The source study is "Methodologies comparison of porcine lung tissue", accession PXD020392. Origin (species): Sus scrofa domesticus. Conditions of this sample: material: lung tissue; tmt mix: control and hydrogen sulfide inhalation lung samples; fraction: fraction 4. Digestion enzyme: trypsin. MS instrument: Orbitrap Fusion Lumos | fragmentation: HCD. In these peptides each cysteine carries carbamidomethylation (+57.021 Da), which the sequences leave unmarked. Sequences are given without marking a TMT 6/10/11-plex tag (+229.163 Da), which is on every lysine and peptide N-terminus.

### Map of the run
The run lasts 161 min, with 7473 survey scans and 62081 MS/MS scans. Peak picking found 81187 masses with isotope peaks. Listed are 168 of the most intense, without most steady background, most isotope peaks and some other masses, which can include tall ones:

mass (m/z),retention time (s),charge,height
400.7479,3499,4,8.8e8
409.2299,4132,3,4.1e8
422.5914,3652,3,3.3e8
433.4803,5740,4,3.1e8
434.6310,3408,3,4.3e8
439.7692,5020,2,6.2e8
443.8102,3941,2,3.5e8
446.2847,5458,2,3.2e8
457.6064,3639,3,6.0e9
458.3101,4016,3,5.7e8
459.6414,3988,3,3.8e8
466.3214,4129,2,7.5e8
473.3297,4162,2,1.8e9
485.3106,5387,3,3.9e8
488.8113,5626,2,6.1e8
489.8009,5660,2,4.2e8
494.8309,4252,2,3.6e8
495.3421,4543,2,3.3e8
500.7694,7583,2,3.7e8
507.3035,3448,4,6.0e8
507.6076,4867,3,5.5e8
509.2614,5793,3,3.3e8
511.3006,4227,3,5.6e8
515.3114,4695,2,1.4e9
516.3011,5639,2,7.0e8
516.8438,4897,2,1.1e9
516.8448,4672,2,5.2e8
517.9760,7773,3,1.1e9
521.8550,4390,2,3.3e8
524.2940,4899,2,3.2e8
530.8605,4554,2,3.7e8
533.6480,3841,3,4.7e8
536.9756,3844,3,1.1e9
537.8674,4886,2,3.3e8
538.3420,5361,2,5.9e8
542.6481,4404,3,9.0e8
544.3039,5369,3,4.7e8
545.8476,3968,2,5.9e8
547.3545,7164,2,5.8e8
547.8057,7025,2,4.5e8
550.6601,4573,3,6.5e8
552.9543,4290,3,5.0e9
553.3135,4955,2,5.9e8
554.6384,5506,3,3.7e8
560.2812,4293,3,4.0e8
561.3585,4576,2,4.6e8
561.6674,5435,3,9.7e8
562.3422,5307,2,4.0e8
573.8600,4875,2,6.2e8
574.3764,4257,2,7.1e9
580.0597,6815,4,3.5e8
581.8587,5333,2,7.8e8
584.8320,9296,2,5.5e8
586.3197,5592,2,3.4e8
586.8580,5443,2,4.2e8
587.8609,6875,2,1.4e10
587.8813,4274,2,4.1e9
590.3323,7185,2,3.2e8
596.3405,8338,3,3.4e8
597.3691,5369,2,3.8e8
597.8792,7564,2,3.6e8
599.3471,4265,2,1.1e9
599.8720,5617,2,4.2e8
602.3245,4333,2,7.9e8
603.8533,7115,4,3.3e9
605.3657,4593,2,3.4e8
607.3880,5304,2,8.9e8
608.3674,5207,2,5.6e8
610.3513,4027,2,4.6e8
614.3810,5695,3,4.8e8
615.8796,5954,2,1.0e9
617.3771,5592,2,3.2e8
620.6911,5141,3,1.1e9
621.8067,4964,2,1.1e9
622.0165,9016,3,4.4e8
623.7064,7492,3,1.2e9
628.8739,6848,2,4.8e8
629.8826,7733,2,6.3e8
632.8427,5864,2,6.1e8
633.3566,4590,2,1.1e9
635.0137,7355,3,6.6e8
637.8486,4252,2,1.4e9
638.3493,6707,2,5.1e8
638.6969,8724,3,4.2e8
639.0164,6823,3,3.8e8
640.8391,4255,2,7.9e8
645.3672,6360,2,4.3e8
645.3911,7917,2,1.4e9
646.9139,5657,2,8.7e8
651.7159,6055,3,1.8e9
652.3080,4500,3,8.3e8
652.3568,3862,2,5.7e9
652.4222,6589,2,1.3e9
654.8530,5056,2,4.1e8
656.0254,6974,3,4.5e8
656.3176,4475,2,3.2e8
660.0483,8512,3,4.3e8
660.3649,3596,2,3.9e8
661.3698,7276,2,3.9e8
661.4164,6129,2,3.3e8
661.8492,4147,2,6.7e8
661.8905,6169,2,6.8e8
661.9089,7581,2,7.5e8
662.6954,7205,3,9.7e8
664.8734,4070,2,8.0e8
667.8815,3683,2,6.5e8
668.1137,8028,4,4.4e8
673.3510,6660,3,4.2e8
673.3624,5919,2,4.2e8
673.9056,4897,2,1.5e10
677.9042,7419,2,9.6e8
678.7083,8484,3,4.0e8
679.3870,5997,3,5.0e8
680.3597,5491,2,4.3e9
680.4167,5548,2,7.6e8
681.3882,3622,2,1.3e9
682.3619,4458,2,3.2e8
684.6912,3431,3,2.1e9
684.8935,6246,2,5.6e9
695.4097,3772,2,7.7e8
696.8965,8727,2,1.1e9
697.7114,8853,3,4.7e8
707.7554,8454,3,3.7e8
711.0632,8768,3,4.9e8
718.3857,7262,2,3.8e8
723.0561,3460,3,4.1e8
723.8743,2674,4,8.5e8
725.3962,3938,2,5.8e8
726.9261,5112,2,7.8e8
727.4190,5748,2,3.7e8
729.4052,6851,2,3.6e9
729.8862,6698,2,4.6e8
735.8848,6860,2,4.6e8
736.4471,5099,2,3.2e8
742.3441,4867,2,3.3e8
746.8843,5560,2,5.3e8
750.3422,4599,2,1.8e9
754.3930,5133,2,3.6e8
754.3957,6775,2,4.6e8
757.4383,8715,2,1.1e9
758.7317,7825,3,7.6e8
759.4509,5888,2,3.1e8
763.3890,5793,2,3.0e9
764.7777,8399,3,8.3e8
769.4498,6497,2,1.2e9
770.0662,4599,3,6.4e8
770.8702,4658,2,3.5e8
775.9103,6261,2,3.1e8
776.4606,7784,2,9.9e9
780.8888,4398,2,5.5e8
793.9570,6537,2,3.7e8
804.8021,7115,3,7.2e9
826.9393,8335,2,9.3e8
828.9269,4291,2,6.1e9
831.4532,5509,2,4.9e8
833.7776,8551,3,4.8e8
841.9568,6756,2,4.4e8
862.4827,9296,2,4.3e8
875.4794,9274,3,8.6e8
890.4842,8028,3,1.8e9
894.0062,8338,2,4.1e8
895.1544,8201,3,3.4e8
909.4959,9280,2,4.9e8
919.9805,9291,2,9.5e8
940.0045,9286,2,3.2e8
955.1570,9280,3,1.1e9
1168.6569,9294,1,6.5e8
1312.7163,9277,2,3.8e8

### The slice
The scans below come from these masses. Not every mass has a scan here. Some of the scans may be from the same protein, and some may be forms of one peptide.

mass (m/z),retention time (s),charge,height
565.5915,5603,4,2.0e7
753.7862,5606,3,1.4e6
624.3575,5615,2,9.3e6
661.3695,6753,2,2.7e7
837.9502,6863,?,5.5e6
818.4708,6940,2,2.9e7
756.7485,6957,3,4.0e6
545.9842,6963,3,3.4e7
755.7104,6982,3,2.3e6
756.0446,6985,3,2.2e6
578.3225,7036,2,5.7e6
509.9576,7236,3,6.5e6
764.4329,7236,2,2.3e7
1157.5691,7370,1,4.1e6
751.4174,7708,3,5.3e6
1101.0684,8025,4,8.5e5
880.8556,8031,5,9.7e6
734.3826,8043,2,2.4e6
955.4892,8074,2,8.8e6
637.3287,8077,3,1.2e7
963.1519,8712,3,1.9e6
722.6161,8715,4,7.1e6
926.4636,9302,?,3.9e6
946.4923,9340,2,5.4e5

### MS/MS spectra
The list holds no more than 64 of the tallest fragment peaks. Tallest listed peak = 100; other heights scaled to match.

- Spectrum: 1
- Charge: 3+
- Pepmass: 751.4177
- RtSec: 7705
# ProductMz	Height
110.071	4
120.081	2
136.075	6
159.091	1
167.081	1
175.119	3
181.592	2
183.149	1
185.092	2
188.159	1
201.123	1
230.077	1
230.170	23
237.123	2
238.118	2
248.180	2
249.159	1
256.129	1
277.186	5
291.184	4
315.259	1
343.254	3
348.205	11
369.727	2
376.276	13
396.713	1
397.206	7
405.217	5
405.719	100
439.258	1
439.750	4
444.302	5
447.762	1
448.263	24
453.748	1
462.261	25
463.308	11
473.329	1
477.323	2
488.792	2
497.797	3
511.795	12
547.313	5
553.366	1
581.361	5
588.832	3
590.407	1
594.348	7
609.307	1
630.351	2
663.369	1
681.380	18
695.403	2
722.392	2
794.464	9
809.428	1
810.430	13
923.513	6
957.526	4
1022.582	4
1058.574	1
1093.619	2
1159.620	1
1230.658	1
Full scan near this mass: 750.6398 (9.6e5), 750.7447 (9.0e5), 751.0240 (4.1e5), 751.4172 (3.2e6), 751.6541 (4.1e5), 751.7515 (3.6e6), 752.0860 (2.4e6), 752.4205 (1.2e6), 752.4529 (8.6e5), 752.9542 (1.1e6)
Plausible peptides:
* LTHNDIVATTYLSMSK: confident
Identified fragments: 110.071 = immonium H, 136.075 = immonium Y, 201.123 = int. LS, 230.077 = int. ND, 230.170 = tag ion, 291.184 = b3²⁺, 315.259 = a1, 343.254 = b1, 348.205 = b4²⁺, 376.276 = y1, 396.713 = b5-H2O²⁺, 397.206 = b5-NH3²⁺, 405.719 = b5²⁺, 444.302 = b2, 453.748 = b6-NH3²⁺, 462.261 = b6²⁺, 463.308 = y2, 511.795 = b7²⁺, 547.313 = b8²⁺, 553.366 = a3, 581.361 = b3, 588.832 = b9-H2O²⁺, 594.348 = y3, 663.369 = y4-H2O, 681.380 = y4, 695.403 = b4, 794.464 = y5, 810.430 = b5, 923.513 = b6, 957.526 = y6, 1022.582 = b7, 1058.574 = y7, 1093.619 = b8, 1159.620 = y8, 1230.658 = y9

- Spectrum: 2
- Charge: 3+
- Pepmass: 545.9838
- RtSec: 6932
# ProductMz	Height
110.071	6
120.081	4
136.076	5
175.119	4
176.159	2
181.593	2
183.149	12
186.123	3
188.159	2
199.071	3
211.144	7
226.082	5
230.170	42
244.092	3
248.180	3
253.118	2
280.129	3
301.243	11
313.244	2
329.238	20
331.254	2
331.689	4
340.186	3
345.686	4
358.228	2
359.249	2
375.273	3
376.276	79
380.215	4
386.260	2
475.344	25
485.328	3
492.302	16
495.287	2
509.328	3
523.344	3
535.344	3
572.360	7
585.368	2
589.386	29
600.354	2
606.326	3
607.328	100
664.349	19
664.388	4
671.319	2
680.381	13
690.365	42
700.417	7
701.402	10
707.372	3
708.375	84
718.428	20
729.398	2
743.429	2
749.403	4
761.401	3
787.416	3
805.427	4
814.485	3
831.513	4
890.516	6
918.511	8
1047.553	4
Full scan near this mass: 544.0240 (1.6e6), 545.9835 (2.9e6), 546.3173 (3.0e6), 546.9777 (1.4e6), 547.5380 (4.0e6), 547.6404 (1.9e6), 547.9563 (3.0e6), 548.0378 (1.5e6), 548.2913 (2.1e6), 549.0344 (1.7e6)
Plausible peptides:
* VYDTPLENVK: confident
Identified fragments: 136.076 = immonium Y, 183.149 = int. PL-CO, 211.144 = int. PL, 226.082 = int. EN-H2O, 230.170 = tag ion, 244.092 = int. EN, 301.243 = a1, 329.238 = b1, 340.186 = int. PLE, 359.249 = y1-NH3, 376.276 = y1, 475.344 = y2, 492.302 = b2, 572.360 = y3-NH3, 589.386 = y3, 607.328 = b3, 680.381 = a4, 690.365 = b4-H2O, 700.417 = y4-H2O, 701.402 = y4-NH3, 708.375 = b4, 718.428 = y4, 787.416 = b5-H2O, 805.427 = b5, 814.485 = y5-NH3, 831.513 = y5, 890.516 = a6, 918.511 = b6, 1047.553 = b7

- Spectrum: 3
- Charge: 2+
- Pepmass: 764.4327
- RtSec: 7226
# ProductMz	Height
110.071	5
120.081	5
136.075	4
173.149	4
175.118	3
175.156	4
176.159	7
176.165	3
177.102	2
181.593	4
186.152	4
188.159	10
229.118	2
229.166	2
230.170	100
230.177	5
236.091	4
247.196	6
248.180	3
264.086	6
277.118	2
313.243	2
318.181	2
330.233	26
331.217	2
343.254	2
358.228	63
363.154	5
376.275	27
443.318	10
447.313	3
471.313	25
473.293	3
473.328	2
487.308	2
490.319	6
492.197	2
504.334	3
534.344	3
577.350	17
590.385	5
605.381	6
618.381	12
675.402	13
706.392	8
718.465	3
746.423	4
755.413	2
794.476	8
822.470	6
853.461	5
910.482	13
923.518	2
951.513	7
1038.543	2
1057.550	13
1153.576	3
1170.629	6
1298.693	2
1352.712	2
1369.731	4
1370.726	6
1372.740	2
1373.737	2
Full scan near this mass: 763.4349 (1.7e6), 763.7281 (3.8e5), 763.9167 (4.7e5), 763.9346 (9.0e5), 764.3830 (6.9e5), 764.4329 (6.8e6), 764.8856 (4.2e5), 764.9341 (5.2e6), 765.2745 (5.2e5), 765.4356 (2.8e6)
Plausible peptides:
* QIFGFESNK: confident
Identified fragments: 120.081 = immonium F, 230.170 = tag ion, 277.118 = int. FE, 318.181 = int. IFG, 330.233 = a1, 358.228 = b1, 376.275 = y1, 443.318 = a2, 471.313 = b2, 473.293 = y2-NH3, 490.319 = y2, 577.350 = y3, 590.385 = a3, 618.381 = b3, 675.402 = b4, 706.392 = y4, 794.476 = a5, 822.470 = b5, 853.461 = y5, 910.482 = y6, 923.518 = a6, 951.513 = b6, 1038.543 = b7, 1057.550 = y7, 1170.629 = y8

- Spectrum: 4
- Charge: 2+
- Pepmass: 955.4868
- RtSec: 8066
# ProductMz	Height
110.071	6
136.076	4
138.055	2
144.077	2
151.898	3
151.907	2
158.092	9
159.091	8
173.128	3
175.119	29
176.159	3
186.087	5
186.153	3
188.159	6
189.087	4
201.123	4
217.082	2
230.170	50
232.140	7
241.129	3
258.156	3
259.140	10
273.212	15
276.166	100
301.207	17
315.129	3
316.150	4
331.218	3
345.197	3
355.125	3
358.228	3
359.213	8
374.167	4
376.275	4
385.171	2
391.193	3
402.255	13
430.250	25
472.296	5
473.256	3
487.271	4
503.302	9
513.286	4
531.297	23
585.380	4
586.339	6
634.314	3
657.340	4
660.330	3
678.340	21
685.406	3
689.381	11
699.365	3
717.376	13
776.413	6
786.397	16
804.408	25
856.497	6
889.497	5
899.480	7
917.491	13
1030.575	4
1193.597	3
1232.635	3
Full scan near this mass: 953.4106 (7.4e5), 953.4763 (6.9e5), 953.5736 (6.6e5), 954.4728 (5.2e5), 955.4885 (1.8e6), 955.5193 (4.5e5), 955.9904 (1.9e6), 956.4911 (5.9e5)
Plausible peptides:
* AETWSLLSDSTVDTR: confident
Identified fragments: 158.092 = y1-NH3, 159.091 = immonium W, 173.128 = int. SL-CO, 175.119 = y1, 189.087 = int. ST, 201.123 = int. SL, 217.082 = int. DT, 230.170 = tag ion, 258.156 = y2-H2O, 259.140 = y2-NH3, 273.212 = a1, 276.166 = y2, 301.207 = b1, 316.150 = int. LSD, 374.167 = y3-NH3, 391.193 = y3, 402.255 = a2, 430.250 = b2, 503.302 = a3, 513.286 = b3-H2O, 531.297 = b3, 660.330 = y6-H2O, 678.340 = y6, 689.381 = a4, 699.365 = b4-H2O, 717.376 = b4, 776.413 = a5, 786.397 = b5-H2O, 804.408 = b5, 889.497 = a6, 899.480 = b6-H2O, 917.491 = b6, 1030.575 = b7, 1193.597 = y11, 1232.635 = b9

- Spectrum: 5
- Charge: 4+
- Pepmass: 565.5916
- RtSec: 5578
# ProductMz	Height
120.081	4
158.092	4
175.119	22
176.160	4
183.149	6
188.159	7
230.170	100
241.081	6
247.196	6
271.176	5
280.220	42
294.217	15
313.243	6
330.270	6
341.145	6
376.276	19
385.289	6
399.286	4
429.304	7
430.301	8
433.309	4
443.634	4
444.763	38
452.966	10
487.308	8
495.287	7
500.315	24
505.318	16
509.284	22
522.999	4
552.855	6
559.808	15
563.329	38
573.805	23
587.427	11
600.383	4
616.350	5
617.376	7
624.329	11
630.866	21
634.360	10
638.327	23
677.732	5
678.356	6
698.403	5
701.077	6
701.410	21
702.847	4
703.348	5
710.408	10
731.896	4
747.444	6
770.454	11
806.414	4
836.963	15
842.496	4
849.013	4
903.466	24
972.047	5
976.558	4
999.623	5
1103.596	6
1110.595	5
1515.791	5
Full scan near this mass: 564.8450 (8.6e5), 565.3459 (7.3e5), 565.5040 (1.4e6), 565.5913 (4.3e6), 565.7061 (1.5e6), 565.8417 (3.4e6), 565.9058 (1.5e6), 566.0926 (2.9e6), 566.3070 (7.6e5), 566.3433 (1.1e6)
Plausible peptides:
* KPLSDKPQDFQIR: confident
Identified fragments: 120.081 = immonium F, 158.092 = y1-NH3, 175.119 = y1, 230.170 = tag ion, 271.176 = y2-NH3, 294.217 = b1²⁺, 341.145 = int. PQD, 399.286 = b3²⁺, 452.966 = b6³⁺, 500.315 = b5²⁺, 563.329 = y4, 587.427 = b1, 630.866 = y8²⁺, 678.356 = y5, 698.403 = int. DKPQ, 731.896 = y10²⁺, 806.414 = y6, 836.963 = y12²⁺, 849.013 = b9²⁺, 903.466 = y7, 999.623 = b5

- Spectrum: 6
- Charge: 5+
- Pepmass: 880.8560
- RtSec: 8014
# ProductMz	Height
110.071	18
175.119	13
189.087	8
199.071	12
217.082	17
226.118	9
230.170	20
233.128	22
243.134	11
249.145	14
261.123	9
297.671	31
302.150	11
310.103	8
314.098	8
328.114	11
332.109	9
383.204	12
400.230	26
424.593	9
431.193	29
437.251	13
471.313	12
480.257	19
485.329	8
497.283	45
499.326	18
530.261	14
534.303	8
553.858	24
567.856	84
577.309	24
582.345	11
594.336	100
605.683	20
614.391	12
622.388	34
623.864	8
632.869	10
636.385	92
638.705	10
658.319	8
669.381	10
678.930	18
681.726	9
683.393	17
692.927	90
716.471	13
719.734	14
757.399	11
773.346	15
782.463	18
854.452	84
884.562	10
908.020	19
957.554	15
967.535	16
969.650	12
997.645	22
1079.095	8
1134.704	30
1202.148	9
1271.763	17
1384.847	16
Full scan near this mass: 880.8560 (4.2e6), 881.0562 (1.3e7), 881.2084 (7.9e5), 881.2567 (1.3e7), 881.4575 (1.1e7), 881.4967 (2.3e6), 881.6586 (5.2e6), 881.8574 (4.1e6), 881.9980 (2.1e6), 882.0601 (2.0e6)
Plausible peptides:
* EKPAIHHIPGFEVQDTSGILEESEDTDLPYPPPQR: probable
Identified fragments: 110.071 = immonium H, 175.119 = y1, 189.087 = int. TS, 199.071 = int. DT-H2O, 217.082 = int. DT, 226.118 = int. PQ, 230.170 = tag ion, 233.128 = int. PY-CO, 243.134 = int. LE, 249.145 = y4²⁺, 261.123 = int. PY, 297.671 = y5²⁺, 302.150 = int. PGF, 314.098 = int. SED-H2O, 332.109 = int. SED, 383.204 = y3-NH3, 400.230 = y3, 424.593 = b7³⁺, 431.193 = int. PGFE, 480.257 = y4-NH3, 497.283 = y4, 499.326 = b5²⁺, 530.261 = int. PGFEV, 567.856 = b6²⁺, 577.309 = y5-NH3, 594.336 = y5, 605.683 = b12³⁺, 636.385 = b7²⁺, 638.705 = b13³⁺, 658.319 = int. PGFEVQ, 669.381 = int. PAIHHI, 692.927 = b8²⁺, 716.471 = b2, 719.734 = b15³⁺, 757.399 = y6, 854.452 = y7, 884.562 = b4, 908.020 = b12²⁺, 957.554 = b13²⁺, 967.535 = y8, 969.650 = a5, 997.645 = b5, 1079.095 = b15²⁺, 1134.704 = b6, 1271.763 = b7, 1384.847 = b8

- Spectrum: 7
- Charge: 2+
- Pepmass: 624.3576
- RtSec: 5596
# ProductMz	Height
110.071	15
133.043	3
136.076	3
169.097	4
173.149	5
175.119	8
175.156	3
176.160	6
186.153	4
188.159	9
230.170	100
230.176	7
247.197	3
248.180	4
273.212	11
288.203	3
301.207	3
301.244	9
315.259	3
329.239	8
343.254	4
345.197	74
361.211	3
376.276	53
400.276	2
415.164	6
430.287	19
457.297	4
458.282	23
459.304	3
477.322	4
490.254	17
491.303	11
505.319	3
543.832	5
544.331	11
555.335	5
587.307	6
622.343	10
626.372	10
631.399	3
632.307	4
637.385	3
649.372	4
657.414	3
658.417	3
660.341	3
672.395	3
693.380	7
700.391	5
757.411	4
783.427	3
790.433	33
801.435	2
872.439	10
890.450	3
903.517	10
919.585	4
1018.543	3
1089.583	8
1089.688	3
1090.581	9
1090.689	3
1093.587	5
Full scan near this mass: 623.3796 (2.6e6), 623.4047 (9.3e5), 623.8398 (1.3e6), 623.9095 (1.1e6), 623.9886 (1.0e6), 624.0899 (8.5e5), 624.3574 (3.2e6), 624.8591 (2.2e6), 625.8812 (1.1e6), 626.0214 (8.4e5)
Plausible peptides:
* DLPAMDK: confident
Identified fragments: 169.097 = int. PA, 230.170 = tag ion, 345.197 = b1, 376.276 = y1, 415.164 = int. PAMD, 430.287 = a2, 458.282 = b2, 491.303 = y2, 555.335 = b3, 622.343 = y3, 626.372 = b4, 693.380 = y4, 757.411 = b5, 790.433 = y5, 872.439 = b6, 903.517 = y6
Likely interfering peptide: MEPLTCASTGSEK/3 at m/z 623.66, with 490.254 = b2, 505.319 = y2, 587.307 = b3, 649.372 = y4, 700.391 = b4, 801.435 = b5

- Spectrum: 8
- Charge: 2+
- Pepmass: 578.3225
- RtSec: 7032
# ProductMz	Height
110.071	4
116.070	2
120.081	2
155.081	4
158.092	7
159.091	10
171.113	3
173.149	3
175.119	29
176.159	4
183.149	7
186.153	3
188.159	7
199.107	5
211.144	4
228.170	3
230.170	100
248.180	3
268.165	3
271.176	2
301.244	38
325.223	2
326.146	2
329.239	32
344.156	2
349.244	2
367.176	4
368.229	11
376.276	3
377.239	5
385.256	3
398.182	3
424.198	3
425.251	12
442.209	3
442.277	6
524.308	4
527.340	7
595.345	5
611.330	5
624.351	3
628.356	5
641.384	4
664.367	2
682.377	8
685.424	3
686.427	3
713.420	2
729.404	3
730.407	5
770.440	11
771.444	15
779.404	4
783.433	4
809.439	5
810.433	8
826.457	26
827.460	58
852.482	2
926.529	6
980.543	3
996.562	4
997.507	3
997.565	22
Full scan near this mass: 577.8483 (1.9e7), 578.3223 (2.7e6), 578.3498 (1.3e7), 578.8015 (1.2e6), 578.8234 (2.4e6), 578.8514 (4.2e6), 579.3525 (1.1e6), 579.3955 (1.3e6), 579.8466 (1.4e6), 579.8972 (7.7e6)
Plausible peptides:
* FFASIGER: probable
Identified fragments: 120.081 = immonium F, 158.092 = y1-NH3, 175.119 = y1, 230.170 = tag ion, 344.156 = y3-NH3, 349.244 = a1, 377.239 = b1, 524.308 = b2, 595.345 = b3, 664.367 = b4-H2O, 682.377 = b4, 779.404 = y7, 852.482 = b6

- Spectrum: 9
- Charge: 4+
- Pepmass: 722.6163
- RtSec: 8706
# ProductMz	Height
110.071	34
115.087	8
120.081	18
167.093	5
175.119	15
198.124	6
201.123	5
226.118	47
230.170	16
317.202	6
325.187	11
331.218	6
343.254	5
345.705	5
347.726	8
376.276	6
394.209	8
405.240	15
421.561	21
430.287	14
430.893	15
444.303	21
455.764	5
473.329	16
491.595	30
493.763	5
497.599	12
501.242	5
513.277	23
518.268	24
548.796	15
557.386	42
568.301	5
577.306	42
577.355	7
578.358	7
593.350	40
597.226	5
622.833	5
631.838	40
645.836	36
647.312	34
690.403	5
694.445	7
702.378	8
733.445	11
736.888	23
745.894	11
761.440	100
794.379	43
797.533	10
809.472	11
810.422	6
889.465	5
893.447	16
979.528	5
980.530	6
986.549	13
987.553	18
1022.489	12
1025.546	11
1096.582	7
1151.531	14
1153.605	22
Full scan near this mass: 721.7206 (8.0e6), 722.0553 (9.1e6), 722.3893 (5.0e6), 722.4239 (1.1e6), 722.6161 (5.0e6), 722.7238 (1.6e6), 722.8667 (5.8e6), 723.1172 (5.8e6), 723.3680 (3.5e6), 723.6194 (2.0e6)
Plausible peptides:
* TLLHDTDAGHLSFVEEVFENQTR: confident
Identified fragments: 110.071 = immonium H, 120.081 = immonium F, 175.119 = y1, 201.123 = int. LS, 230.170 = tag ion, 331.218 = b1, 347.726 = b4²⁺, 405.240 = b5²⁺, 430.893 = b10³⁺, 444.303 = b2, 455.764 = b6²⁺, 497.599 = b12³⁺, 501.242 = y4-NH3, 513.277 = b7²⁺, 518.268 = y4, 548.796 = b8²⁺, 557.386 = b3, 568.301 = b9-H2O²⁺, 577.306 = b9²⁺, 645.836 = b10²⁺, 647.312 = y5, 694.445 = b4, 702.378 = b11²⁺, 736.888 = b12-H2O²⁺, 745.894 = b12²⁺, 794.379 = y6, 809.472 = b5, 810.422 = b13-H2O²⁺, 893.447 = y7, 1022.489 = y8, 1025.546 = b7, 1096.582 = b8, 1151.531 = y9, 1153.605 = b9

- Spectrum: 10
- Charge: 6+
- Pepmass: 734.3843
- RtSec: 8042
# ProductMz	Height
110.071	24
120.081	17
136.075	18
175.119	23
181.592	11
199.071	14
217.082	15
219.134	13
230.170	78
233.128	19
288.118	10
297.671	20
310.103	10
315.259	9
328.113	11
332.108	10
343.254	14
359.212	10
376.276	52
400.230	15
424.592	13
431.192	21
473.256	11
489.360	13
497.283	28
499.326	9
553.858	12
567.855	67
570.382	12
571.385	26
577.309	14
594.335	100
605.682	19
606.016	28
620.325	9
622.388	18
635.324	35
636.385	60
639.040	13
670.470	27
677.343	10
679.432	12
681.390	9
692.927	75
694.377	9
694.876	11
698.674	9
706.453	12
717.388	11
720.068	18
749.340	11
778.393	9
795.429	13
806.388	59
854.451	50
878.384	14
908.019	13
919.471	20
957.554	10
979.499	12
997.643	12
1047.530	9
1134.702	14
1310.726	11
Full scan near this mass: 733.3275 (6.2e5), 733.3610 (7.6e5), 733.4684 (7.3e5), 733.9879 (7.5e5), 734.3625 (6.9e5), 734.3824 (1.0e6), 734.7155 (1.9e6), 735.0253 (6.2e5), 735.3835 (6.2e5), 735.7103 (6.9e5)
Plausible peptides:
* EKPAIHHIPGFEVQDTSGILEESEDTDLPYPPPQR selected as M+1: probable
Identified fragments: 110.071 = immonium H, 120.081 = immonium F, 136.075 = immonium Y, 175.119 = y1, 199.071 = int. DT-H2O, 217.082 = int. DT, 230.170 = tag ion, 297.671 = y5²⁺, 332.108 = int. SED, 359.212 = b1, 400.230 = y3, 424.592 = b7³⁺, 431.192 = int. PGFE, 497.283 = y4, 499.326 = b5²⁺, 567.855 = b6²⁺, 577.309 = y5-NH3, 594.335 = y5, 605.682 = b12³⁺, 606.016 = b12³⁺+i, 636.385 = b7²⁺, 681.390 = b14³⁺, 692.927 = b8²⁺, 749.340 = y13-NH3²⁺, 854.451 = y7, 878.384 = y15-NH3²⁺, 908.019 = b12²⁺, 957.554 = b13²⁺, 997.643 = b5, 1134.702 = b6

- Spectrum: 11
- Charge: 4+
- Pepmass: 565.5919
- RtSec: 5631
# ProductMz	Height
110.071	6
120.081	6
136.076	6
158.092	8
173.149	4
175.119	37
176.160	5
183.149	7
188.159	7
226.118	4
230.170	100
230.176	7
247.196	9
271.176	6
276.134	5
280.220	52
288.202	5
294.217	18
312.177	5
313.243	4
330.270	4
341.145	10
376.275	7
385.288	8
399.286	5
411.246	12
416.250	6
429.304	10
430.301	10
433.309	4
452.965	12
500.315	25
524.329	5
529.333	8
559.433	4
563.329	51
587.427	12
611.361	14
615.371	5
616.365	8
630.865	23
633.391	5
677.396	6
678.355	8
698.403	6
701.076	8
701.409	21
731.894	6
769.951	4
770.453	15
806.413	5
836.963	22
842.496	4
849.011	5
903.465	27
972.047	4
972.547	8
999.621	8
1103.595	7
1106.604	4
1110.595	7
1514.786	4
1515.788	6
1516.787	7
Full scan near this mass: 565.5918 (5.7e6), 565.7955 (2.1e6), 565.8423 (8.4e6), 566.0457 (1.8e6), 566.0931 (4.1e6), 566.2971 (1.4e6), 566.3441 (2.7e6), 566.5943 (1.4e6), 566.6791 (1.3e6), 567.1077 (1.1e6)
Same precursor as scan 5. Recurring here: that scan's y1, y4, y5, y6, y7, y8²⁺, y10²⁺ and y12²⁺.
Plausible peptides:
* KPLSDKPQDFQIR: confident
Identified fragments: 120.081 = immonium F, 158.092 = y1-NH3, 175.119 = y1, 230.170 = tag ion, 271.176 = y2-NH3, 288.202 = y2, 294.217 = b1²⁺, 341.145 = int. PQD, 399.286 = b3²⁺, 452.965 = b6³⁺, 500.315 = b5²⁺, 559.433 = a1, 563.329 = y4, 587.427 = b1, 615.371 = b10³⁺, 630.865 = y8²⁺, 678.355 = y5, 698.403 = int. DKPQ, 731.894 = y10²⁺, 806.413 = y6, 836.963 = y12²⁺, 849.011 = b9²⁺, 903.465 = y7, 999.621 = b5

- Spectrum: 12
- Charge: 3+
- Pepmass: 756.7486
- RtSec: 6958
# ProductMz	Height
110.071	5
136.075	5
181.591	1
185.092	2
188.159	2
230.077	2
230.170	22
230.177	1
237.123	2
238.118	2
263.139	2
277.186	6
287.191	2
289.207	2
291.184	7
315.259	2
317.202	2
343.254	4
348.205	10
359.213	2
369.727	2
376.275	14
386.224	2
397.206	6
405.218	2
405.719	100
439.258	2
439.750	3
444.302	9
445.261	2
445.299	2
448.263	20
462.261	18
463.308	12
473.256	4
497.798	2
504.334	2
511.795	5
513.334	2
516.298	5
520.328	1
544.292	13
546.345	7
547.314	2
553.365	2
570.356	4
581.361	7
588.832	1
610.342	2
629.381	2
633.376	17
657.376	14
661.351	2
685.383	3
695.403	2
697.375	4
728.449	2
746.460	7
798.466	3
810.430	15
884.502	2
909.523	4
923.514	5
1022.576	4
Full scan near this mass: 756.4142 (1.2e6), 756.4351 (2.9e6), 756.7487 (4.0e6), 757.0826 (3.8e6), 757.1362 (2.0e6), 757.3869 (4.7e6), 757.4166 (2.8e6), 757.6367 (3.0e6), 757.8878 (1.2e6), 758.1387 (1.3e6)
Compared with scan 1, this peptide measures about 15.99 Da heavier. Recurring here: scan 1's b5²⁺, b6, b6²⁺, b7, b7²⁺, b8²⁺, y1 and y2. Shifted by that mass: scan 1's y3 to 610.342, y4 to 697.375.
Plausible peptides:
* LTHNDIVATTYLSM[+15.9949]SK: confident
Identified fragments: 110.071 = immonium H, 136.075 = immonium Y, 230.077 = int. ND, 230.170 = tag ion, 291.184 = b3²⁺, 315.259 = a1, 343.254 = b1, 348.205 = b4²⁺, 376.275 = y1, 397.206 = b5-NH3²⁺, 405.719 = b5²⁺, 444.302 = b2, 445.299 = y2-H2O, 462.261 = b6²⁺, 463.308 = y2, 511.795 = b7²⁺, 546.345 = y3-CH4SO, 547.314 = b8²⁺, 553.365 = a3, 581.361 = b3, 588.832 = b9-H2O²⁺, 610.342 = y3, 633.376 = y4-CH4SO, 695.403 = b4, 697.375 = y4, 746.460 = y5-CH4SO, 810.430 = b5, 909.523 = y6-CH4SO, 923.514 = b6, 1022.576 = b7

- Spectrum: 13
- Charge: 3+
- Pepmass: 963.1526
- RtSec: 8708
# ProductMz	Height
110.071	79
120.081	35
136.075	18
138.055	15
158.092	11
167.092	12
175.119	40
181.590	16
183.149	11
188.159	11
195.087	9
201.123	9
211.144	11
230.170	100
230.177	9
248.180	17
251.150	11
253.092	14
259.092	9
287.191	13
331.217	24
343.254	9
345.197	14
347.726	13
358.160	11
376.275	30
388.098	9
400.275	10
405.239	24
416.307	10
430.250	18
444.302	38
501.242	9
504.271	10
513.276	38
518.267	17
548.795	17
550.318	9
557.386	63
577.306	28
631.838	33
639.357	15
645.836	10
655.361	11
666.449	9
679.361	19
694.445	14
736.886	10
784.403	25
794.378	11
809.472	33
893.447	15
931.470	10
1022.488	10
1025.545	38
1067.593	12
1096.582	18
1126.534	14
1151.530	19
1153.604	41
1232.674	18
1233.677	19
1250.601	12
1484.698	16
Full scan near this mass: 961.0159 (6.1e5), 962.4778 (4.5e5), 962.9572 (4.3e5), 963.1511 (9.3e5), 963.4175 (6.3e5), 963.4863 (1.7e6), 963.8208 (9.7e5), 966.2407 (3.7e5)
Same neutral mass as scan 9, in a different charge state and at about the same time. Shared peaks include that scan's b9²⁺, b10²⁺, y1, y4, y6, y7, y8 and y9.
Plausible peptides:
* TLLHDTDAGHLSFVEEVFENQTR: confident
Identified fragments: 110.071 = immonium H, 120.081 = immonium F, 158.092 = y1-NH3, 167.092 = int. GH-CO, 175.119 = y1, 195.087 = int. GH, 201.123 = int. LS, 230.170 = tag ion, 251.150 = int. LH, 253.092 = int. HD, 259.092 = int. EE, 331.217 = b1, 347.726 = b4²⁺, 358.160 = int. VEE, 405.239 = b5²⁺, 416.307 = a2, 444.302 = b2, 501.242 = y4-NH3, 504.271 = b7-H2O²⁺, 513.276 = b7²⁺, 518.267 = y4, 548.795 = b8²⁺, 557.386 = b3, 577.306 = b9²⁺, 645.836 = b10²⁺, 666.449 = a4, 694.445 = b4, 736.886 = b12-H2O²⁺, 794.378 = y6, 809.472 = b5, 893.447 = y7, 1022.488 = y8, 1025.545 = b7, 1096.582 = b8, 1151.530 = y9, 1153.604 = b9, 1250.601 = y10, 1484.698 = y12
Likely interfering peptide: AEPQEFQASPLLLPAPTQVPQPAAR/3 at m/z 962.53, with 430.250 = b2, 639.357 = y6, 655.361 = b4, 784.403 = b5, 931.470 = b6, 1232.674 = y12

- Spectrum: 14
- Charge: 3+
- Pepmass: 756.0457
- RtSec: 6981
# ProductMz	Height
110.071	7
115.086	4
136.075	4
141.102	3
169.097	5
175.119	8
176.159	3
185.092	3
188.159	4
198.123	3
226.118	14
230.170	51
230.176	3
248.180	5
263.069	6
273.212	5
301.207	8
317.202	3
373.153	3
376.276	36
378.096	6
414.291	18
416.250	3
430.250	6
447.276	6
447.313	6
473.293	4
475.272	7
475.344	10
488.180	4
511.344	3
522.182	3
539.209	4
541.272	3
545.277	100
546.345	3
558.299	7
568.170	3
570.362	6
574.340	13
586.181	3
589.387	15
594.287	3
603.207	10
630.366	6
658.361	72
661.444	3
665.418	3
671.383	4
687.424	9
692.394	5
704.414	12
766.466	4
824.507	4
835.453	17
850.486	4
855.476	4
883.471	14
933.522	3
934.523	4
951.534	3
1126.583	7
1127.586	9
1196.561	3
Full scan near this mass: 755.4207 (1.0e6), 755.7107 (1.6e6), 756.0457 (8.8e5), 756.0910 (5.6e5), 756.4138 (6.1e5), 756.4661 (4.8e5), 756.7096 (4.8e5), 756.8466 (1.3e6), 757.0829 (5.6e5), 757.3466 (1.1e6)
Plausible peptides:
* AEDLPQM[+15.9949]DDAVMDNVK selected as M+1: confident
Identified fragments: 198.123 = int. PQ-CO, 226.118 = int. PQ, 230.170 = tag ion, 263.069 = int. M[+15.9949]D, 273.212 = a1, 301.207 = b1, 373.153 = int. PQM[+15.9949], 376.276 = y1, 378.096 = int. M[+15.9949]DD, 430.250 = b2, 475.344 = y2, 488.180 = int. PQM[+15.9949]D, 545.277 = b3, 589.387 = y3, 603.207 = int. PQM[+15.9949]DD, 630.366 = a4, 658.361 = b4, 704.414 = y4, 835.453 = y5, 855.476 = a6, 883.471 = b6, 934.523 = y6, 1196.561 = b9-CH4SO

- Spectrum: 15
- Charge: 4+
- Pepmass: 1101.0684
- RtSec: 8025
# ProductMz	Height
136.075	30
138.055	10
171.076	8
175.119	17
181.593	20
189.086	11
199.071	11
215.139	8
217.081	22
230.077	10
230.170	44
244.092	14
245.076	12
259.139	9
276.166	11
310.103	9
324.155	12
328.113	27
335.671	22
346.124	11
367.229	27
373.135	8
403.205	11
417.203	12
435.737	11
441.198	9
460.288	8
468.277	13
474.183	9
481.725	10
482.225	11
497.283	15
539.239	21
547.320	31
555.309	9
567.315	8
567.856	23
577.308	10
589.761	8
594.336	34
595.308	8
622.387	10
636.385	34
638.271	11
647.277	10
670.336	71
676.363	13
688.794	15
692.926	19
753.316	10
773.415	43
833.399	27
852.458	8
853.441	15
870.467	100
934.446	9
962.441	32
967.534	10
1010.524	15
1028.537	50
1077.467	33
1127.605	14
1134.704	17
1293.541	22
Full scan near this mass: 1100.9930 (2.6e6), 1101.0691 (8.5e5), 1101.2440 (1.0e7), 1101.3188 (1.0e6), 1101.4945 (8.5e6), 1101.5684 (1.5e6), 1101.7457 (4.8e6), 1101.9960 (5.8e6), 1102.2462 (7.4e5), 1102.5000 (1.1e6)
Plausible peptides:
* EKPAIHHIPGFEVQDTSGILEESEDTDLPYPPPQR selected as M+1: possible
Identified fragments: 136.075 = immonium Y, 175.119 = y1, 230.170 = tag ion, 497.283 = y4, 567.856 = b6²⁺, 577.308 = y5-NH3, 594.336 = y5, 636.385 = b7²⁺, 692.926 = b8²⁺, 934.446 = y16-H2O²⁺, 967.534 = y8, 1134.704 = b6

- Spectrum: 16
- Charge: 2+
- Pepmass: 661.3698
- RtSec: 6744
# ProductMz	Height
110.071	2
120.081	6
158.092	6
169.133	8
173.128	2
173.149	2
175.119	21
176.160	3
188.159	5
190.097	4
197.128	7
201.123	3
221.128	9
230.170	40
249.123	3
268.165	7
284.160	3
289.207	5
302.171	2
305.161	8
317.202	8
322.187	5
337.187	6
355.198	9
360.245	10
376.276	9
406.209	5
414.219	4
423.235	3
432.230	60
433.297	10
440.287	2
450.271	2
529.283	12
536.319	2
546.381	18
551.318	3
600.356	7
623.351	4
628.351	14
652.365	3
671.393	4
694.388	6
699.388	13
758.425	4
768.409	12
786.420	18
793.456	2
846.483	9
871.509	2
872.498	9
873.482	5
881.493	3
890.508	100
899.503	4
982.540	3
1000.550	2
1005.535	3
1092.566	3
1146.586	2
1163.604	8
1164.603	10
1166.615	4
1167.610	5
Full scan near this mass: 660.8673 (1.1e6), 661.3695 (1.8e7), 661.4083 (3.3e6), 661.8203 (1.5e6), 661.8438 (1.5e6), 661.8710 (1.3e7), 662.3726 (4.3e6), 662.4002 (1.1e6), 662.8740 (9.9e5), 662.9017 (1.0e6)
Plausible peptides:
* SDPVASLTFR: confident
Identified fragments: 120.081 = immonium F, 158.092 = y1-NH3, 169.133 = int. PV-CO, 173.128 = int. SL-CO, 175.119 = y1, 197.128 = int. PV, 201.123 = int. SL, 221.128 = int. TF-CO, 230.170 = tag ion, 249.123 = int. TF, 268.165 = int. PVA, 284.160 = int. SLT-H2O, 289.207 = a1, 302.171 = int. SLT, 305.161 = y2-NH3, 317.202 = b1, 322.187 = y2, 355.198 = int. PVAS, 406.209 = y3-NH3, 414.219 = b2-H2O, 423.235 = y3, 432.230 = b2, 529.283 = b3, 536.319 = y4, 600.356 = a4, 623.351 = y5, 628.351 = b4, 652.365 = parent-H2O²⁺, 671.393 = a5, 694.388 = y6, 699.388 = b5, 758.425 = a6, 768.409 = b6-H2O, 786.420 = b6, 793.456 = y7, 871.509 = a7, 872.498 = y8-H2O, 873.482 = y8-NH3, 881.493 = b7-H2O, 890.508 = y8, 899.503 = b7, 982.540 = b8-H2O, 1000.550 = b8, 1005.535 = y9

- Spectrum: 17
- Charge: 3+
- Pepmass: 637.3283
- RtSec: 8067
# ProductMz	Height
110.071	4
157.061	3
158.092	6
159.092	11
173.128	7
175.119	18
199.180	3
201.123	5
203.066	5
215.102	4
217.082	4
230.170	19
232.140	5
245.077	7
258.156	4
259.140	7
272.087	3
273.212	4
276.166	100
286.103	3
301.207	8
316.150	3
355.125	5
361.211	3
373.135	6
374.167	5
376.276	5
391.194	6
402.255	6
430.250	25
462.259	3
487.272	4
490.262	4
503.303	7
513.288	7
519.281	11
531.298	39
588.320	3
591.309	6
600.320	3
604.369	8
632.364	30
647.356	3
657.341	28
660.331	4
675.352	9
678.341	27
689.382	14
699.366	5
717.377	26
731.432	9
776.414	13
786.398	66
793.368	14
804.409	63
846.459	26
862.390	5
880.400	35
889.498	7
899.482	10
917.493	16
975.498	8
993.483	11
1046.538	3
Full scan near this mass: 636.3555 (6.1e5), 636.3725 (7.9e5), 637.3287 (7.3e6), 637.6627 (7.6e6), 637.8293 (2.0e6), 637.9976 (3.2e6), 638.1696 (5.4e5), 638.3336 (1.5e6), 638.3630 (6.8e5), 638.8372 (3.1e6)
The same neutral mass as scan 4, in a different charge state and at about the same time. Shared peaks include scan 4's b3, b4, b5, b6, y1, y2, y3 and y6.
Plausible peptides:
* AETWSLLSDSTVDTR: confident
Identified fragments: 158.092 = y1-NH3, 159.092 = immonium W, 173.128 = int. SL-CO, 175.119 = y1, 201.123 = int. SL, 203.066 = int. SD, 215.102 = int. VD, 217.082 = int. DT, 230.170 = tag ion, 258.156 = y2-H2O, 259.140 = y2-NH3, 273.212 = a1, 276.166 = y2, 301.207 = b1, 316.150 = int. LSD, 374.167 = y3-NH3, 391.194 = y3, 402.255 = a2, 430.250 = b2, 490.262 = y4, 503.303 = a3, 513.288 = b3-H2O, 531.298 = b3, 591.309 = y5, 660.331 = y6-H2O, 678.341 = y6, 689.382 = a4, 699.366 = b4-H2O, 717.377 = b4, 776.414 = a5, 786.398 = b5-H2O, 793.368 = y7, 804.409 = b5, 862.390 = y8-H2O, 880.400 = y8, 889.498 = a6, 899.482 = b6-H2O, 917.493 = b6, 993.483 = y9

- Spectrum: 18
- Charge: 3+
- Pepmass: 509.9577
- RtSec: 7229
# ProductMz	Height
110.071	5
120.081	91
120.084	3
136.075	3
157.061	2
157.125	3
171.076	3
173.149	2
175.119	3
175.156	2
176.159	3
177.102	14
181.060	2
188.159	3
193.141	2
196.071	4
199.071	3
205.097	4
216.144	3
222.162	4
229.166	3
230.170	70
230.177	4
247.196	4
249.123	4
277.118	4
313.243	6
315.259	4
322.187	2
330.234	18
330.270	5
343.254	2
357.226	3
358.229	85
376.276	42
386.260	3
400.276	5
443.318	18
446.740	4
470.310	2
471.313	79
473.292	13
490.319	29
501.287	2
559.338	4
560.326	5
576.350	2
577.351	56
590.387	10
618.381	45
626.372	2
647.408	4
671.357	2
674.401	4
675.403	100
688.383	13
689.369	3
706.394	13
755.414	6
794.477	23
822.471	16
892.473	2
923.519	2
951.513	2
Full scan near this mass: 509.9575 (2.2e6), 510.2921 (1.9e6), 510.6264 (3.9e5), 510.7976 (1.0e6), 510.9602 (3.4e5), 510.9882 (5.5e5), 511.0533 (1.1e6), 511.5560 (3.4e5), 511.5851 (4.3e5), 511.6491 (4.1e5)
Same neutral mass as scan 3, at another charge and at about the same time. Recurring here: that scan's b3, b4, b5, b6, y1, y2, y3 and y4.
Plausible peptides:
* QIFGFESNK: confident
Identified fragments: 120.081 = immonium F, 177.102 = int. FG-CO, 205.097 = int. FG, 230.170 = tag ion, 249.123 = int. FE-CO, 277.118 = int. FE, 330.234 = a1, 358.229 = b1, 376.276 = y1, 443.318 = a2, 446.740 = y6-H2O²⁺, 471.313 = b2, 473.292 = y2-NH3, 490.319 = y2, 559.338 = y3-H2O, 560.326 = y3-NH3, 577.351 = y3, 590.387 = a3, 618.381 = b3, 647.408 = a4, 675.403 = b4, 688.383 = y4-H2O, 689.369 = y4-NH3, 706.394 = y4, 794.477 = a5, 822.471 = b5, 892.473 = y6-H2O, 923.519 = a6, 951.513 = b6

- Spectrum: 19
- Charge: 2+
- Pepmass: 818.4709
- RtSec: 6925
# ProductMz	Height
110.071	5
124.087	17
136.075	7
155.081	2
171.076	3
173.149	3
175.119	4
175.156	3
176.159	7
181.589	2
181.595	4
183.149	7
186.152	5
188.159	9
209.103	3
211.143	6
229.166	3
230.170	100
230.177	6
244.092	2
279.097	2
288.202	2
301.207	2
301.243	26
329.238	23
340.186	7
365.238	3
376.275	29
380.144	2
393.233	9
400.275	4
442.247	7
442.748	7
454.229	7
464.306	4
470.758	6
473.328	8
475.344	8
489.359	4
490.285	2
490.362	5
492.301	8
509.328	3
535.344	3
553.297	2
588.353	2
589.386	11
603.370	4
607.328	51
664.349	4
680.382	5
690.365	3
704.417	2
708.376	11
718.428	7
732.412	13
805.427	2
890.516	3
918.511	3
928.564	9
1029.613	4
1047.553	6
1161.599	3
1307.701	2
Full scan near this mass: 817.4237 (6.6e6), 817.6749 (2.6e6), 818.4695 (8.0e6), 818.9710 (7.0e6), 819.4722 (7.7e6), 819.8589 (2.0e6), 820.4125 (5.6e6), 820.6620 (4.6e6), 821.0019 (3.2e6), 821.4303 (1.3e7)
The same neutral mass as scan 2, at another charge and at about the same time. Recurring here: scan 2's b4, b5, b6, b7, y1, y2, y3 and y4.
Plausible peptides:
* VYDTPLENVK: confident
Identified fragments: 136.075 = immonium Y, 183.149 = int. PL-CO, 211.143 = int. PL, 230.170 = tag ion, 244.092 = int. EN, 279.097 = int. YD, 301.243 = a1, 329.238 = b1, 340.186 = int. PLE, 376.275 = y1, 380.144 = int. YDT, 454.229 = int. PLEN, 464.306 = a2, 475.344 = y2, 492.301 = b2, 553.297 = int. PLENV, 589.386 = y3, 607.328 = b3, 680.382 = a4, 690.365 = b4-H2O, 708.376 = b4, 718.428 = y4, 805.427 = b5, 890.516 = a6, 918.511 = b6, 928.564 = y6, 1029.613 = y7, 1047.553 = b7, 1161.599 = b8, 1307.701 = y9

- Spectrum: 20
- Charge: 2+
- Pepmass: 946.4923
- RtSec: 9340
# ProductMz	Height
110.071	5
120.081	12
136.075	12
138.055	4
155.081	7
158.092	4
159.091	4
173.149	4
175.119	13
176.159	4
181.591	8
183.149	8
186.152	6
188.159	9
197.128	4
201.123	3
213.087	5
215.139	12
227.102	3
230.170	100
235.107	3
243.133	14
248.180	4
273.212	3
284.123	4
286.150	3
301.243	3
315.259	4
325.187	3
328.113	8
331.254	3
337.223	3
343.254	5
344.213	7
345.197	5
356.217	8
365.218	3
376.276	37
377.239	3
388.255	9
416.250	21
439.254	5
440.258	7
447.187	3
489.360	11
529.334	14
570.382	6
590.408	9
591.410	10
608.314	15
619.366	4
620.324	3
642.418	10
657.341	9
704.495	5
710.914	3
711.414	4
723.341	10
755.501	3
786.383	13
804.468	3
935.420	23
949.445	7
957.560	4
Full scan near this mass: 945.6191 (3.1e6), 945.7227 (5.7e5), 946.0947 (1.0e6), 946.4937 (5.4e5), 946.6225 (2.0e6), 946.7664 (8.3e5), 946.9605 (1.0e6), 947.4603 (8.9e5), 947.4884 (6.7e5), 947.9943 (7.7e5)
Plausible peptides:
* WLLLSDPDDFSAGAR: confident
Identified fragments: 120.081 = immonium F, 158.092 = y1-NH3, 159.091 = immonium W, 175.119 = y1, 230.170 = tag ion, 286.150 = y3-NH3, 328.113 = int. DPD, 388.255 = a1, 416.250 = b1, 529.334 = b2, 608.314 = y6, 642.418 = b3, 723.341 = y7, 755.501 = b4, 935.420 = y9, 957.560 = b6

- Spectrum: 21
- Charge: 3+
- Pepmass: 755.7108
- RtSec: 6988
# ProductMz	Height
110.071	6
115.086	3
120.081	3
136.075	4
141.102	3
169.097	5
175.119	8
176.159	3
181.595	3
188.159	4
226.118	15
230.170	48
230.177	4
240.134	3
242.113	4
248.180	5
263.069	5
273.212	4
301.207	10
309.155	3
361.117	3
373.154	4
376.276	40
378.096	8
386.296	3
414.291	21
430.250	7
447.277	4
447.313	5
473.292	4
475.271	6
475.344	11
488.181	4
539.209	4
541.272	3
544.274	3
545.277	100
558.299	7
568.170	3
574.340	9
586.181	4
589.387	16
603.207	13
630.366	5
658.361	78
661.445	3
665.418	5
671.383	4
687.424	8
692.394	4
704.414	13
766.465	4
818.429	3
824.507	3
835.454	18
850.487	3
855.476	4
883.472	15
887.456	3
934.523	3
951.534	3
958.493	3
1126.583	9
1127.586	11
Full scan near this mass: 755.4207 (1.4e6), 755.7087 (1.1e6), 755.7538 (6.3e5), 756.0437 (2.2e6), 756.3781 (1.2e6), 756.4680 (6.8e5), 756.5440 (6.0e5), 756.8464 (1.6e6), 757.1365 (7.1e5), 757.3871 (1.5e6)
Plausible peptides:
* AEDLPQM[+15.9949]DDAVMDNVK: confident
Identified fragments: 226.118 = int. PQ, 230.170 = tag ion, 263.069 = int. M[+15.9949]D, 273.212 = a1, 301.207 = b1, 361.117 = int. MDN, 373.154 = int. PQM[+15.9949], 376.276 = y1, 378.096 = int. M[+15.9949]DD, 430.250 = b2, 475.344 = y2, 488.181 = int. PQM[+15.9949]D, 545.277 = b3, 589.387 = y3, 603.207 = int. PQM[+15.9949]DD, 630.366 = a4, 658.361 = b4, 704.414 = y4, 818.429 = y5-NH3, 835.454 = y5, 855.476 = a6, 883.472 = b6, 934.523 = y6

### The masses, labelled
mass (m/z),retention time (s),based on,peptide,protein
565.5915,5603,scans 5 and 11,KPLSDKPQDFQIR,Dysferlin (A0A8D0WS70)
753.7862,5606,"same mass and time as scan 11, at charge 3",KPLSDKPQDFQIR,Dysferlin (A0A8D0WS70)
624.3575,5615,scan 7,DLPAMDK,Dysferlin (A0A8D0WS70)
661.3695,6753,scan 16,SDPVASLTFR,Dysferlin (A0A8D0WS70)
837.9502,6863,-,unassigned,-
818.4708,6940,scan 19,VYDTPLENVK,Dysferlin (A0A8D0WS70)
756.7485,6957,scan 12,LTHNDIVATTYLSM[+15.9949]SK,Dysferlin (A0A8D0WS70)
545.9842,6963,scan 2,VYDTPLENVK,Dysferlin (A0A8D0WS70)
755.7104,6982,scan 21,AEDLPQM[+15.9949]DDAVMDNVK,Dysferlin (A0A8D0WS70)
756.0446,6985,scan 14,AEDLPQM[+15.9949]DDAVMDNVK selected as M+1,Dysferlin (A0A8D0WS70)
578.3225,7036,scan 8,FFASIGER,Dysferlin (A0A8D0WS70)
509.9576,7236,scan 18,QIFGFESNK,Dysferlin (A0A8D0WS70)
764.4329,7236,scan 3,QIFGFESNK,Dysferlin (A0A8D0WS70)
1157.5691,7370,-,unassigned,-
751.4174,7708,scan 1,LTHNDIVATTYLSMSK,Dysferlin (A0A8D0WS70)
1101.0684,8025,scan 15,EKPAIHHIPGFEVQDTSGILEESEDTDLPYPPPQR selected as M+1 (uncertain),"Dysferlin (A0A8D0WS70), if the peptide is right"
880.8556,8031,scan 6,EKPAIHHIPGFEVQDTSGILEESEDTDLPYPPPQR,Dysferlin (A0A8D0WS70)
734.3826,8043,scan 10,EKPAIHHIPGFEVQDTSGILEESEDTDLPYPPPQR selected as M+1,Dysferlin (A0A8D0WS70)
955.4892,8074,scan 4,AETWSLLSDSTVDTR,Dysferlin (A0A8D0WS70)
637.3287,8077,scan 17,AETWSLLSDSTVDTR,Dysferlin (A0A8D0WS70)
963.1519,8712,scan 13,TLLHDTDAGHLSFVEEVFENQTR,Dysferlin (A0A8D0WS70)
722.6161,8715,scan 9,TLLHDTDAGHLSFVEEVFENQTR,Dysferlin (A0A8D0WS70)
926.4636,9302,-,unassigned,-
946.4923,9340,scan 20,WLLLSDPDDFSAGAR,Dysferlin (A0A8D0WS70)

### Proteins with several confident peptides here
- Scans 1, 2, 3, 4, 5, 6, 7, 8, 9, 10, 11, 12, 13, 14, 16, 17, 18, 19, 20 and 21: 12 peptides of Dysferlin (A0A8D0WS70). These scans cover residues 21-30, 160-174, 245-257, 354-368, 422-446, 503-518, 971-993, 1197-1203, 1314-1348, 1536-1543 and 1559-1568 of its 2123 residues. Scan 15 may belong here too.